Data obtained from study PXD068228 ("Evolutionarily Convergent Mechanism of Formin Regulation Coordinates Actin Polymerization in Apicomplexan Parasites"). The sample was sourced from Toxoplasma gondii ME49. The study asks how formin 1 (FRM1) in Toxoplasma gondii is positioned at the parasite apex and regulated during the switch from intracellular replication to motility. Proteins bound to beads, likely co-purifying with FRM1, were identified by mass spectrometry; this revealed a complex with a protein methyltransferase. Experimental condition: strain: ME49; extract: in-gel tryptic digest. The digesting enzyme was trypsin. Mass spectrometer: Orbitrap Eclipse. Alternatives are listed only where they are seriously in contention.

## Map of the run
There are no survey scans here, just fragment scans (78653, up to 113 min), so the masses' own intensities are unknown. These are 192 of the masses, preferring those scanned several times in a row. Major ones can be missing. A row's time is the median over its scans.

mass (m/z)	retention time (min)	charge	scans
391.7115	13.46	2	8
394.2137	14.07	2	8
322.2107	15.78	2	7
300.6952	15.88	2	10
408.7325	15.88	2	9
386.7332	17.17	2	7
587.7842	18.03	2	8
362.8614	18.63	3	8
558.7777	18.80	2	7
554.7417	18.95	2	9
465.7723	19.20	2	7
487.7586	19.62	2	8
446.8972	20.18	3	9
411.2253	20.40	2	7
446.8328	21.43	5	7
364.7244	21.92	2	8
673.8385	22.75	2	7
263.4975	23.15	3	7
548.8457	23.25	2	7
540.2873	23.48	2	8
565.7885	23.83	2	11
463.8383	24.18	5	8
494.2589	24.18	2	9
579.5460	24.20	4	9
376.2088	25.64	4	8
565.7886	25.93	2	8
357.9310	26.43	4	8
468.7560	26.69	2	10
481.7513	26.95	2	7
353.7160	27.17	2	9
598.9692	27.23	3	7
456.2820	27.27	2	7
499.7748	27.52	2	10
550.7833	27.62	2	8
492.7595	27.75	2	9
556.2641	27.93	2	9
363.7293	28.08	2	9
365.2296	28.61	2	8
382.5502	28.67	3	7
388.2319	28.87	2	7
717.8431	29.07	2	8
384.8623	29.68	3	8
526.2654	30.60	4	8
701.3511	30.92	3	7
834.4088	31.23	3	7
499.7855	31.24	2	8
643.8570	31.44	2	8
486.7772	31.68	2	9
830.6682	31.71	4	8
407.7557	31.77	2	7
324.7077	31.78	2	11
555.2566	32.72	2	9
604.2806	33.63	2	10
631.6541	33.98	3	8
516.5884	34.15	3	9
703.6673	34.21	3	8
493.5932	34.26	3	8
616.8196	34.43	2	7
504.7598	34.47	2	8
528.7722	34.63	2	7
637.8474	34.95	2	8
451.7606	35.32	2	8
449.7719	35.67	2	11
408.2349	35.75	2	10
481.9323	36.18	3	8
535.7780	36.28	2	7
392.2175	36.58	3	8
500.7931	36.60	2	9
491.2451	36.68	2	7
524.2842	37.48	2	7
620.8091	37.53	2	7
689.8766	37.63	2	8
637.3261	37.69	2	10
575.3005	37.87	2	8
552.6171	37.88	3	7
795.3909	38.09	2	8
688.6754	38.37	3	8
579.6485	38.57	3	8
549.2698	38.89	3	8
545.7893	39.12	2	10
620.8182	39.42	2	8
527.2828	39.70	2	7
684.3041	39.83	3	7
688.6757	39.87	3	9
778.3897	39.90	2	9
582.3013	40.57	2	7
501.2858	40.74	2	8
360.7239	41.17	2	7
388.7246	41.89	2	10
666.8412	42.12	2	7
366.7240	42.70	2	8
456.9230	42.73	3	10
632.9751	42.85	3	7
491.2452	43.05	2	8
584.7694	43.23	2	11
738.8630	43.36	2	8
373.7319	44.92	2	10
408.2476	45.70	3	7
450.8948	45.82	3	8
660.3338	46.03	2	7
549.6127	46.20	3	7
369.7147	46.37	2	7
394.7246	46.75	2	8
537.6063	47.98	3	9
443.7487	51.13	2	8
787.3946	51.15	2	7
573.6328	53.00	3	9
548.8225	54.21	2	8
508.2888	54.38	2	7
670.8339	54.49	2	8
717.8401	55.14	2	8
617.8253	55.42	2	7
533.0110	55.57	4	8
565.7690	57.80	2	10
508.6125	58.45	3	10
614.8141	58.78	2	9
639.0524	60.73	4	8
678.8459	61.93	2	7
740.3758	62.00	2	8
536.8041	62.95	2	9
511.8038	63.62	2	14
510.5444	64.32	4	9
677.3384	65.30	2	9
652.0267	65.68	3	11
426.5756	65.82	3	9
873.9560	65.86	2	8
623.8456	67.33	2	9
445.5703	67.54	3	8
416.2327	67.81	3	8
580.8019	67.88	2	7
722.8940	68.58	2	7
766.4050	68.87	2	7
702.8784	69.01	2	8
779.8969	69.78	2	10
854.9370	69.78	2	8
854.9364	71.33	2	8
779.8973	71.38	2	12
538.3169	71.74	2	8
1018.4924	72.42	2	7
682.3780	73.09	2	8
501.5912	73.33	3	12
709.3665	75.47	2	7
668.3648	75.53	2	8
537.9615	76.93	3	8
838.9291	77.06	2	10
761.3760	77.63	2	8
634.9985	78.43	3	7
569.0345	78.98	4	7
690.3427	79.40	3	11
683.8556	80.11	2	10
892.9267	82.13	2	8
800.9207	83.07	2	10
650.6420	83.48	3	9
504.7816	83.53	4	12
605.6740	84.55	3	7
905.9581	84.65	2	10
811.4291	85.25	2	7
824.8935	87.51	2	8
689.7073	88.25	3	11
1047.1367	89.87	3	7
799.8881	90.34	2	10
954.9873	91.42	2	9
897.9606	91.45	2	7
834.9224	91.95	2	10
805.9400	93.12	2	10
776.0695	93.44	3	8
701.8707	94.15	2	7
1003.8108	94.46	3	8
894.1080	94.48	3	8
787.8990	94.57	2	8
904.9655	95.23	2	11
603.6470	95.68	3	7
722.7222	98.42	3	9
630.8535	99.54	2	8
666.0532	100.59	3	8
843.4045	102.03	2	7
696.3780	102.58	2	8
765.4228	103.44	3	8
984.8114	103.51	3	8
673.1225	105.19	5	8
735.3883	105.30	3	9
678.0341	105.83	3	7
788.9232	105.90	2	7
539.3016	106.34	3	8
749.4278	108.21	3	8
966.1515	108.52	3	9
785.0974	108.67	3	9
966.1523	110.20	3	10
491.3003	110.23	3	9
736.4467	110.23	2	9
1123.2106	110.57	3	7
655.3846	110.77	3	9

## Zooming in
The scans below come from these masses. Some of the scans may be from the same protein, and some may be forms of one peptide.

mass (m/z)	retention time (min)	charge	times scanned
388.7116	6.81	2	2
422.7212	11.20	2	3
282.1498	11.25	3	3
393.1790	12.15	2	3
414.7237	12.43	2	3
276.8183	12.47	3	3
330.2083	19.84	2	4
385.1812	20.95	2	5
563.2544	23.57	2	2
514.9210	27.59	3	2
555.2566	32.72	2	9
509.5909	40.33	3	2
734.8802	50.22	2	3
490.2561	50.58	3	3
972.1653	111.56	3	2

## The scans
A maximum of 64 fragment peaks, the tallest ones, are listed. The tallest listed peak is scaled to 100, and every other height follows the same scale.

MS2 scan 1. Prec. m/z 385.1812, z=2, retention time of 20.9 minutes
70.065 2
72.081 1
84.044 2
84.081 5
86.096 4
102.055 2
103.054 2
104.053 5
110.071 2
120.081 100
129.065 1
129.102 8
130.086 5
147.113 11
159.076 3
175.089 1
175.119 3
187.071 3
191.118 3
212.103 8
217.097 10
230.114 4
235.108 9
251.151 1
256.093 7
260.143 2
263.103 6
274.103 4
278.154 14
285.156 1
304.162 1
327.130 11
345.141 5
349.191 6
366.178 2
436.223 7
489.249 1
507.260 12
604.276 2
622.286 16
Best candidate: FDASAMK
Match probability: 99%
Peak identities:
Imm-K-NH3 84.081
Imm-M 104.053
Imm-F 120.081
y1-H2O 129.102
y1-NH3 130.086
y1 147.113
int AS 159.076
int DA 187.071
int ASA-H2O 212.103
int ASA 230.114
a2 235.108
int DAS-H2O 256.093
y2-H2O 260.143
b2 263.103
int DAS 274.103
y2 278.154
int DASA 345.141
y3 349.191
y4 436.223
y5-H2O 489.249
y5 507.260
y6-H2O 604.276
y6 622.286

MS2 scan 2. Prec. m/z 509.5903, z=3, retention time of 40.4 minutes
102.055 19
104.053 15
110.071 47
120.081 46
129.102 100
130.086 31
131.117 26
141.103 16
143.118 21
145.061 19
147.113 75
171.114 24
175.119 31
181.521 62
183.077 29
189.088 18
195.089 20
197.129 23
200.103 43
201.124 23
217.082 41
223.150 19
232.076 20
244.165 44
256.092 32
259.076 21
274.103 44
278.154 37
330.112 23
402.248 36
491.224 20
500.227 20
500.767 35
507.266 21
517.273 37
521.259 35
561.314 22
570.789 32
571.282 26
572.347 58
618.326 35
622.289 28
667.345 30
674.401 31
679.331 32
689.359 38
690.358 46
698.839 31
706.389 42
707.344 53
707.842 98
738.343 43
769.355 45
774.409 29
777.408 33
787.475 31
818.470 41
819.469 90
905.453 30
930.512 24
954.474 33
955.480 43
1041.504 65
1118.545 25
Compared with scan 1, this peptide measures about 757.40 Da heavier. The peaks in common include that scan's y1, y2, y5 and y6.
Best candidate: IGSEVSGKFDASAMK
Match probability: 99%
Peak identities:
Imm-E 102.055
Imm-M 104.053
Imm-F 120.081
y1-H2O 129.102
y1-NH3 130.086
a2 143.118
y1 147.113
b2 171.114
y2 278.154
y5 507.266
y10 2+ 521.259
y11 2+ 570.789
y6 622.289
y14 2+ 707.344
y7 769.355
y9 954.474
y10 1041.504
Probably mixed in: EGSHDVLVATDVAGR (3+), giving y1 175.119, b3 274.103, y4 402.248, y5 517.273, y6 618.326, y7 689.359, b7 738.343

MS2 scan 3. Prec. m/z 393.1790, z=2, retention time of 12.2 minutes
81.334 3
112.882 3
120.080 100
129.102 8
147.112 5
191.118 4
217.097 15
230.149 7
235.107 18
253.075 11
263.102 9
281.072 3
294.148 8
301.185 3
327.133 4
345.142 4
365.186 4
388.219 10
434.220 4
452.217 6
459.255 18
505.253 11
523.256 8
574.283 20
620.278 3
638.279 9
Relative to scan 1, this peptide measures about 16.00 Da heavier. The peaks in common include scan 1's b2 and y1. Moved by the same mass: scan 1's y2 to 294.148, y3 to 365.186, y4 to 452.217, y5 to 523.256, y6 to 638.279.
Best candidate: FDASAM(ox)K
Match probability: 99%
Peak identities:
Imm-F 120.080
y1-H2O 129.102
y1 147.112
y2-CH4SO 230.149
a2 235.107
b2 263.102
y2 294.148
y3-CH4SO 301.185
int DASA 345.142
y3 365.186
y4-CH4SO 388.219
y4 452.217
y5-CH4SO 459.255
y5 523.256
y6-CH4SO 574.283
y6-H2O 620.278
y6 638.279

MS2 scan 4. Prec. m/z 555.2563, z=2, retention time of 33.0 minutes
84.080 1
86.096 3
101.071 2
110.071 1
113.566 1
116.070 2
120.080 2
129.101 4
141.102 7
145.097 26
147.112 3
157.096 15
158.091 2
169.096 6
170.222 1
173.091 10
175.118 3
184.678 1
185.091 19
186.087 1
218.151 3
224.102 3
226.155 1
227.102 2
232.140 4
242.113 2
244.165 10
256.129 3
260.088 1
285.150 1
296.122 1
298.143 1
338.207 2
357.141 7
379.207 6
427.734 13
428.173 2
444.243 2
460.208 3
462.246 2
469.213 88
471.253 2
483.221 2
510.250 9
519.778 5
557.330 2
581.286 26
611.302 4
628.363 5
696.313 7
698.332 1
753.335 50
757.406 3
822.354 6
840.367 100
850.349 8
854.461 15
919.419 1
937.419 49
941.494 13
Best candidate: TAPSGDAMFGR
Match probability: 99%
Peak identities:
Imm-F 120.080
a2 145.097
int PS-CO 157.096
y1-NH3 158.091
b2 173.091
y1 175.118
int PS 185.091
int PSG-H2O 224.102
y2 232.140
int PSG 242.113
int SGD 260.088
int PSGD 357.141
y3 379.207
y9-H2O 2+ 460.208
y9 2+ 469.213
y4 510.250
y5 581.286
y6 696.313
y7 753.335
y8-H2O 822.354
y8 840.367
y9 937.419
Probably mixed in: APSPEALAEPK (2+), giving y1 147.112, b2 169.096, y2 244.165, b3 256.129, y4 444.243, y5 557.330, y6 628.363, y7 757.406, y8 854.461, y9 941.494

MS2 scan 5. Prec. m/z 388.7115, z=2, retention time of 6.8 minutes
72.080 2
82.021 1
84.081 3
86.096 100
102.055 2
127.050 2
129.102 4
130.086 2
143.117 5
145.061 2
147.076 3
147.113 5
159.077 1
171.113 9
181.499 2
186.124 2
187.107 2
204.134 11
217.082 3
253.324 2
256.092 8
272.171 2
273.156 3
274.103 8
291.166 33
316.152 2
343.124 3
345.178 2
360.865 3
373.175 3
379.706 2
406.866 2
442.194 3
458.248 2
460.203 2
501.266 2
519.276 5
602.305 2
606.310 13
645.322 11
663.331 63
Against scan 2, the neutral mass is about 750.34 Da lighter. The peaks in common include that scan's b2 and y1. Moved by the same mass: that scan's y9 to 204.134 (y2 here), y10 to 291.166 (y3 here).
Best candidate: IGSEVSGK
Match probability: 99%
Peak identities:
Imm-V 72.080
Imm-K-NH3 84.081
Imm-L/I 86.096
Imm-E 102.055
int GS-H2O 127.050
y1-H2O 129.102
y1-NH3 130.086
a2 143.117
int GS 145.061
y1 147.113
b2 171.113
y2-H2O 186.124
y2-NH3 187.107
y2 204.134
int SE 217.082
int GSE-H2O 256.092
y3-H2O 273.156
int GSE 274.103
y3 291.166
int SEV 316.152
prec-H2O 2+ 379.706
y5-H2O 501.266
y5 519.276
y6 606.310
y7-H2O 645.322
y7 663.331

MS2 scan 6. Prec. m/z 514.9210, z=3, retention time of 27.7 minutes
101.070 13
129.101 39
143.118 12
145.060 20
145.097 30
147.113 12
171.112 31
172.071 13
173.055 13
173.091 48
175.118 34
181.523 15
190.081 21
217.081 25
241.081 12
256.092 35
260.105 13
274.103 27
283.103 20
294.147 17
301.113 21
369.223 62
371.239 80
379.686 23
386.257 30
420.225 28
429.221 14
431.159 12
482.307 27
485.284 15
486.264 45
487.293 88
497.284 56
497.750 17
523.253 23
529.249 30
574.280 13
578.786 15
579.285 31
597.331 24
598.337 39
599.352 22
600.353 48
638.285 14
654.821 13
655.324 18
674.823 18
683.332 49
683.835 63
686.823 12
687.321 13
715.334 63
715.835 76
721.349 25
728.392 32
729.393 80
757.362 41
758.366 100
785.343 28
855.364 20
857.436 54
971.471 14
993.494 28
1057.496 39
Compared with scan 2, the neutral mass is about 15.99 Da heavier. Recurring here: that scan's b2 and y1. Moved by the same mass: scan 2's y2 to 294.147, y5 to 523.253, y6 to 638.285, y7 to 785.343, y10 to 1057.496.
Best candidate: IGSEVSGKFDASAM(ox)K
Match probability: 99%
Peak identities:
y1-H2O 129.101
a2 143.118
y1 147.113
b2 171.112
y2 294.147
y5 523.253
y10 2+ 529.249
y6-CH4SO 574.280
y11 2+ 578.786
y6 638.285
y13-CH4SO 2+ 654.821
y13-CH4SO 2+ isotope 655.324
y14-CH4SO 2+ 683.332
y14-CH4SO 2+ isotope 683.835
y13 2+ 686.823
y13 2+ isotope 687.321
y14 2+ 715.334
y14 2+ isotope 715.835
y7-CH4SO 721.349
y7 785.343
y10-CH4SO 993.494
y10 1057.496
Probably mixed in: DGQEIDPVR (2+), giving b2 173.055, y1 175.118, b3 301.113, y3 371.239, y4 486.264, y5 599.352, y6 728.392

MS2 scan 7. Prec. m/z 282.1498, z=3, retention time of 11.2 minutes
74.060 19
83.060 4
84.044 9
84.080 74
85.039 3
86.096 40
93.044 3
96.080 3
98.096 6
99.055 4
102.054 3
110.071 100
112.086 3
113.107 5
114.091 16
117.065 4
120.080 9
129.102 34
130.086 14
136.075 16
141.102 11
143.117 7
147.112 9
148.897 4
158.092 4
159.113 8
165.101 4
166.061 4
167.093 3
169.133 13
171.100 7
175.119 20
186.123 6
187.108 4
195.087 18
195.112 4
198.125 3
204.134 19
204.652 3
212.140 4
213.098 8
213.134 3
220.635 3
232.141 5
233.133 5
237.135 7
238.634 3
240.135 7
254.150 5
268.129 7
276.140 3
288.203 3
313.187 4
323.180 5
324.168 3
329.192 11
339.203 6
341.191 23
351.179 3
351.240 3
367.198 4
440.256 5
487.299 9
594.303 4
Best candidate: M(ox)IGSVHGK
Match probability: 99%
Peak identities:
y1 2+ 74.060
Imm-K-NH3 84.080
Imm-L/I 86.096
Imm-H 110.071
y1-H2O 129.102
y1-NH3 130.086
y1 147.112
y3 2+ 171.100
y2-H2O 186.123
y2-NH3 187.108
y2 204.134
y4 2+ 220.635
a2 233.133
b3-CH4SO 254.150
y3-H2O 323.180
y3-NH3 324.168
y3 341.191
y4 440.256

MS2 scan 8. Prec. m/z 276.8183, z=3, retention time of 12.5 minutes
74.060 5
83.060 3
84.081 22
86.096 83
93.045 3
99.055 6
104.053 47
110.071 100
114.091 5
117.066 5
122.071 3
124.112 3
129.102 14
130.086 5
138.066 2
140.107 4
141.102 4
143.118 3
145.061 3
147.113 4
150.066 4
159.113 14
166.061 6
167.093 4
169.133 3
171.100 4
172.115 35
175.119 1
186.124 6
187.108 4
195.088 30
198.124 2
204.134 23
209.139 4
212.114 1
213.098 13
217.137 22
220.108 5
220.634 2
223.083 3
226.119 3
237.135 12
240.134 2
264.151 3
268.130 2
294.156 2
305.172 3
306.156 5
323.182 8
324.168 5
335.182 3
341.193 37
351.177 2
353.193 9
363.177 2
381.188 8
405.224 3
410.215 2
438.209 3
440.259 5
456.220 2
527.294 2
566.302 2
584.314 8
Relative to scan 7, this peptide measures about 15.99 Da lighter. Shared peaks include scan 7's y1, y1 2+, y2, y3, y3 2+, y4 and y4 2+.
Best candidate: MIGSVHGK
Match probability: 99%
Peak identities:
y1 2+ 74.060
Imm-K-NH3 84.081
Imm-L/I 86.096
Imm-M 104.053
Imm-H 110.071
int GS-CO 117.066
y1-H2O 129.102
y1-NH3 130.086
int GS 145.061
y1 147.113
int HG-CO 167.093
y3 2+ 171.100
y2-H2O 186.124
y2-NH3 187.108
int HG 195.088
y2 204.134
int VH-CO 209.139
a2 217.137
y4 2+ 220.634
int VH 237.135
y5 2+ 264.151
int VHG 294.156
y3-H2O 323.182
y3-NH3 324.168
y3 341.193
int GSVH 381.188
y4 440.259
y5 527.294
y6-H2O 566.302
y6 584.314

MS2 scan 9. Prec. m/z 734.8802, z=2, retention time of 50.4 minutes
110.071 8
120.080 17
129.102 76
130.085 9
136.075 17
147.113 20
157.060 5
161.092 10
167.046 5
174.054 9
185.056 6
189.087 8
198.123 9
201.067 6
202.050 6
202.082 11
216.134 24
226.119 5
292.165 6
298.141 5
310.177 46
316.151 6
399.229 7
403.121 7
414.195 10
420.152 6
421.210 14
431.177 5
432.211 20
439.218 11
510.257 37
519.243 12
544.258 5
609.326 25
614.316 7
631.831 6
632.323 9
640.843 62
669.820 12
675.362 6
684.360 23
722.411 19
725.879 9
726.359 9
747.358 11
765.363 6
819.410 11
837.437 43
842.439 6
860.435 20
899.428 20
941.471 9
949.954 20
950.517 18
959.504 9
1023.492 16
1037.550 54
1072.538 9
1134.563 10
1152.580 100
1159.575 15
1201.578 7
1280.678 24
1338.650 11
Best candidate: TSKDSLDIVAEYK
Match probability: 99%
Peak identities:
y1-H2O 129.102
y1-NH3 130.085
Imm-Y 136.075
y1 147.113
a2 161.092
b2 189.087
int SK-H2O 198.123
int SK 216.134
y2-H2O 292.165
int DSL-H2O 298.141
y2 310.177
int DSL 316.151
b4-H2O 414.195
y3-H2O 421.210
int DSLD 431.177
b4 432.211
y3 439.218
y4 510.257
b5 519.243
y5 609.326
b6-H2O 614.316
y11-H2O 2+ 631.831
b6 632.323
y11 2+ 640.843
y12-H2O 2+ 675.362
y12 2+ 684.360
y6 722.411
prec-H2O 2+ 725.879
prec-NH3 2+ 726.359
b7 747.358
y7 837.437
b8-H2O 842.439
b8 860.435
y8 950.517
b9 959.504
y9 1037.550
y10-H2O 1134.563
y10 1152.580
b11 1159.575
y11 1280.678

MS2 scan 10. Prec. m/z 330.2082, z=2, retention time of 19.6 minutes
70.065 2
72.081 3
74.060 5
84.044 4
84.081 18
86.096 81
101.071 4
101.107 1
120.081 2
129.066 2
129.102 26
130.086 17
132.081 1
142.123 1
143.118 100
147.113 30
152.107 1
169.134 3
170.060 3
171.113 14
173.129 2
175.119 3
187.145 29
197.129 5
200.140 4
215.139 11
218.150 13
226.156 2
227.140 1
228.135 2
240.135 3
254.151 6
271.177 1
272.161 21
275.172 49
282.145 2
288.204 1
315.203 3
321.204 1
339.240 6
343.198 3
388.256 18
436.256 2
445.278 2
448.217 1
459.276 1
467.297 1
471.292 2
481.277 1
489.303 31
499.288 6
Best candidate: GLTLGAK
Match probability: 95%
Peak identities:
Imm-T 74.060
Imm-K-NH3 84.081
Imm-L/I 86.096
int GA-CO 101.071
Imm-K 101.107
int GA 129.066
y1-H2O 129.102
y1-NH3 130.086
a2 143.118
y1 147.113
b2 171.113
int LT-CO 187.145
int LT-H2O 197.129
y2-H2O 200.140
int LT 215.139
y2 218.150
b3-H2O 254.151
b3 272.161
y3 275.172
prec-H2O 2+ 321.204
int TLGA 343.198
y4 388.256
y5-H2O 471.292
y5 489.303

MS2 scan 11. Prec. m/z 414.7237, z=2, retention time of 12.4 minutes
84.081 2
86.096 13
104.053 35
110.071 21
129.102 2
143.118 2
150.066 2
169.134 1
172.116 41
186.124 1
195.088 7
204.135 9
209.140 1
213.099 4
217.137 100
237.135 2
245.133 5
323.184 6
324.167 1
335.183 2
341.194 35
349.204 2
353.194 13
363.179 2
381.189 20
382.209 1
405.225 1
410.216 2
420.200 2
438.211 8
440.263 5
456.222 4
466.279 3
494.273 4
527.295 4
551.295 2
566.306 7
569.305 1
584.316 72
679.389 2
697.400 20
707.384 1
Same neutral mass as scan 8, in a different charge state and at about the same time. The peaks in common include that scan's y2, y3, y4, y5 and y6.
Best candidate: MIGSVHGK
Match probability: 99%
Peak identities:
Imm-K-NH3 84.081
Imm-L/I 86.096
Imm-M 104.053
Imm-H 110.071
y1-H2O 129.102
y2-H2O 186.124
int HG 195.088
y2 204.135
int VH-CO 209.140
a2 217.137
int VH 237.135
b2 245.133
y3-H2O 323.184
y3-NH3 324.167
y3 341.194
y7 2+ 349.204
int GSVH 381.189
y4 440.263
y5 527.295
y6-H2O 566.306
y6 584.316
y7-H2O 679.389
y7 697.400

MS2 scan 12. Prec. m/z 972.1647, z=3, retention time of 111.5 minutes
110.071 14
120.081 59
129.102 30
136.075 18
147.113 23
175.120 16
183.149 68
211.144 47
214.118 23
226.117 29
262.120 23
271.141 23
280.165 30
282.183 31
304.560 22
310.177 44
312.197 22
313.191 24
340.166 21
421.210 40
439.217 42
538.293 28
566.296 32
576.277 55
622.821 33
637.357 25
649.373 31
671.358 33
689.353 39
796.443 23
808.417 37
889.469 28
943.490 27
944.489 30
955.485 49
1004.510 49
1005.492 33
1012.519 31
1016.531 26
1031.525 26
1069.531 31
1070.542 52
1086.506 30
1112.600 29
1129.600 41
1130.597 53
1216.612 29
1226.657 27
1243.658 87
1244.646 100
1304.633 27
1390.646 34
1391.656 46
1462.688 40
Best candidate: LPTIHSFFSVNPLASSFNFGNVVEYK
Match probability: 99%
Peak identities:
Imm-H 110.071
Imm-F 120.081
y1-H2O 129.102
Imm-Y 136.075
y1 147.113
a2 183.149
b2 211.144
int VN 214.118
int FN 262.120
int GNV 271.141
int PLA 282.183
y2 310.177
b3 312.197
y3-H2O 421.210
y3 439.217
y4 538.293
y5 637.357
b6 649.373
b7 796.443
y7 808.417
b8 943.490
b8 isotope 944.489
y8 955.485
b9-H2O 1012.519
y9 1069.531
b10 1129.600
b10 isotope 1130.597
y10 1216.612
b11 1243.658
y12 1390.646
y12 isotope 1391.656

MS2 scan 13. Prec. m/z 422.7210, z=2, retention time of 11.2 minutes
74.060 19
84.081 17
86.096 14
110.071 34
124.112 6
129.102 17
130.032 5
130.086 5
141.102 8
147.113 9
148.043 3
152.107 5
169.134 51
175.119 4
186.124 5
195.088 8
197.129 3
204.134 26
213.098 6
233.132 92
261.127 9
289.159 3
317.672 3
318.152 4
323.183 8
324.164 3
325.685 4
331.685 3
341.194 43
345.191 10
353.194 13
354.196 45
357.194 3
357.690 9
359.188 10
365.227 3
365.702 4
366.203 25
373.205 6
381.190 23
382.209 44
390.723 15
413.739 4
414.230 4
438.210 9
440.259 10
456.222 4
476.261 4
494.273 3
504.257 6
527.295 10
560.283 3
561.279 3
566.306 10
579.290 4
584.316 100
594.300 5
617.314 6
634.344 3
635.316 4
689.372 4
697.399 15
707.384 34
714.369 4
The same neutral mass as scan 7, at another charge and at about the same time. The peaks in common include scan 7's y1, y2, y3 and y4.
Best candidate: M(ox)IGSVHGK
Match probability: 99%
Peak identities:
Imm-K-NH3 84.081
Imm-L/I 86.096
Imm-H 110.071
y1-H2O 129.102
y1-NH3 130.086
y1 147.113
y2-H2O 186.124
int HG 195.088
b2-CH4SO 197.129
y2 204.134
a2 233.132
b2 261.127
b3 318.152
y3-H2O 323.183
y3-NH3 324.164
y3 341.194
int GSVH 381.190
prec-CH4SO 2+ 390.723
y4 440.259
y5 527.295
y6-H2O 566.306
y6 584.316
y7 697.399

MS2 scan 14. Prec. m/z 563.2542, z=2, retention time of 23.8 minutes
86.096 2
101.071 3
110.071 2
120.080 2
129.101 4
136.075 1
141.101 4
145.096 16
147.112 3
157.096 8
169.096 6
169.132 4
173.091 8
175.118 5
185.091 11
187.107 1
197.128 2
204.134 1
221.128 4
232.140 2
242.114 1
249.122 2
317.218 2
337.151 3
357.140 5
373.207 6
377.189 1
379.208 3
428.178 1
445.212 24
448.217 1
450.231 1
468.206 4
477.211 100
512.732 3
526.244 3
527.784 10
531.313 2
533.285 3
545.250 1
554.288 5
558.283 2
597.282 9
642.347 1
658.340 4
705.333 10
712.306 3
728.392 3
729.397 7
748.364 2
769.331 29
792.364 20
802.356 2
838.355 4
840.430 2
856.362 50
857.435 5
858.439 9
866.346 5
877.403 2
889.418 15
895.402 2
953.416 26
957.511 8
Against scan 4, this peptide measures about 16.00 Da heavier. Shared peaks include scan 4's b2, y1, y2 and y3. Moved by the same mass: scan 4's y4 to 526.244, y5 to 597.282, y6 to 712.306, y7 to 769.331, y8 to 856.362.
Best candidate: TAPSGDAM(ox)FGR
Match probability: 99%
Peak identities:
Imm-F 120.080
int AP-CO 141.101
a2 145.096
int PS-CO 157.096
int AP 169.096
b2 173.091
y1 175.118
int PS 185.091
y2 232.140
int PSG 242.114
int PSGD 357.140
y3 379.208
int PSGDA 428.178
y9-CH4SO 2+ 445.212
y9-H2O 2+ 468.206
y9 2+ 477.211
y10 2+ 512.732
y4 526.244
y5-CH4SO 533.285
y5 597.282
y7-CH4SO 705.333
y6 712.306
y7 769.331
y8-CH4SO 792.364
y8-H2O 838.355
y8 856.362
y9-CH4SO 889.418
y9 953.416

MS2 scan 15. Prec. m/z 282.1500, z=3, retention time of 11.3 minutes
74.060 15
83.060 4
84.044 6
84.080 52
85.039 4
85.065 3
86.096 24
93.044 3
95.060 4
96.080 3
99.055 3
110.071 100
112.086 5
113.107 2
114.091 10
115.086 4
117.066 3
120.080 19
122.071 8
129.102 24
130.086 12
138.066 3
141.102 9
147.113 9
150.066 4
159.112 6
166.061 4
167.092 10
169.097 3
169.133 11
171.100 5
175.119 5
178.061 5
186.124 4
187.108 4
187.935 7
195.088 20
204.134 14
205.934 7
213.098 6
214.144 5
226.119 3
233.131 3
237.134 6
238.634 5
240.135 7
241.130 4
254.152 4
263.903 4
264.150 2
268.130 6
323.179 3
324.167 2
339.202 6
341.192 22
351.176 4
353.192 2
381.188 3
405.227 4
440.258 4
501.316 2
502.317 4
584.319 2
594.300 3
The same precursor as scan 7 and at about the same time. Shared peaks include scan 7's y1, y1 2+, y2, y3, y3 2+ and y4.
Best candidate: M(ox)IGSVHGK
Match probability: 99%
Peak identities:
y1 2+ 74.060
Imm-K-NH3 84.080
Imm-L/I 86.096
Imm-H 110.071
y1-H2O 129.102
y1-NH3 130.086
y1 147.113
y3 2+ 171.100
y2-H2O 186.124
y2-NH3 187.108
y2 204.134
a2 233.131
b3-CH4SO 254.152
y5 2+ 264.150
y3-NH3 324.167
y3 341.192
int GSVH 381.188
y4 440.258
y6 584.319

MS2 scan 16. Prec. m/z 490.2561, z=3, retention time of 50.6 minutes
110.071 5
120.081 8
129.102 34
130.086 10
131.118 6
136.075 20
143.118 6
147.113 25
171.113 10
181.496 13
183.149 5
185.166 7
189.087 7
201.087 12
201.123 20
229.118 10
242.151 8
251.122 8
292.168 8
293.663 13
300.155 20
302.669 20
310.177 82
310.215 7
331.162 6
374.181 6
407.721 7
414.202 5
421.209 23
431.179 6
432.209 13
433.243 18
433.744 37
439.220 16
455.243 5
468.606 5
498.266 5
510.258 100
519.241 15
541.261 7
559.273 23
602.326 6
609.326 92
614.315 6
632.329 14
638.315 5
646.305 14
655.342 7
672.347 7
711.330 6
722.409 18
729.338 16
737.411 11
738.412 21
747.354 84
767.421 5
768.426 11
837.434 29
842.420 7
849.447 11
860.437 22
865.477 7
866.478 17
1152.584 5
Same neutral mass as scan 9, at another charge and at about the same time. Recurring here: that scan's y1, y2, y3, y4, y5, y6, y7 and y10.
Best candidate: TSKDSLDIVAEYK
Match probability: 99%
Peak identities:
y1-H2O 129.102
y1-NH3 130.086
Imm-Y 136.075
int VA-CO 143.118
y1 147.113
int VA 171.113
b2 189.087
int AE 201.087
int SL 201.123
int LD 229.118
b5-H2O 2+ 251.122
y2-H2O 292.168
b3-NH3 300.155
y2 310.177
int SKD 331.162
b7 2+ 374.181
b4-H2O 414.202
y3-H2O 421.209
int DSLD 431.179
b4 432.209
y3 439.220
y4 510.258
b5 519.241
y5 609.326
b6-H2O 614.315
b6 632.329
y6 722.409
b7-H2O 729.338
b7 747.354
y7 837.434
b8-H2O 842.420
b8 860.437
y10 1152.584

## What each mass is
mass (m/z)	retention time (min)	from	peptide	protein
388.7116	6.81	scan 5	IGSEVSGK	Eukaryotic porin protein (A0A125YUK0)
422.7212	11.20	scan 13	M(ox)IGSVHGK	Eukaryotic porin protein (A0A125YUK0)
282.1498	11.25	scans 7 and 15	M(ox)IGSVHGK	Eukaryotic porin protein (A0A125YUK0)
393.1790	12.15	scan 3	FDASAM(ox)K	Eukaryotic porin protein (A0A125YUK0)
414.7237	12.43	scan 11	MIGSVHGK	Eukaryotic porin protein (A0A125YUK0)
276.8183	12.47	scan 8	MIGSVHGK	Eukaryotic porin protein (A0A125YUK0)
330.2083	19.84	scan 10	GLTLGAK	Eukaryotic porin protein (A0A125YUK0)
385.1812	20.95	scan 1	FDASAMK	Eukaryotic porin protein (A0A125YUK0)
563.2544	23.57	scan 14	TAPSGDAM(ox)FGR	Eukaryotic porin protein (A0A125YUK0)
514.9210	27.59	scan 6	IGSEVSGKFDASAM(ox)K	Eukaryotic porin protein (A0A125YUK0)
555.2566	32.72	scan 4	TAPSGDAMFGR	Eukaryotic porin protein (A0A125YUK0)
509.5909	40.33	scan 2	IGSEVSGKFDASAMK	Eukaryotic porin protein (A0A125YUK0)
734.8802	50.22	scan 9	TSKDSLDIVAEYK	Eukaryotic porin protein (A0A125YUK0)
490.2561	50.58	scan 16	TSKDSLDIVAEYK	Eukaryotic porin protein (A0A125YUK0)
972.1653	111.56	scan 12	LPTIHSFFSVNPLASSFNFGNVVEYK	Eukaryotic porin protein (A0A125YUK0)

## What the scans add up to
- Scans 1, 2, 3, 4, 5, 6, 7, 8, 9, 10, 11, 12, 13, 14, 15 and 16: 8 peptides of Eukaryotic porin protein (TGME49_263300, A0A125YUK0). These scans cover residues 88-94, 102-140, 144-158 and 181-199 of its 290 residues.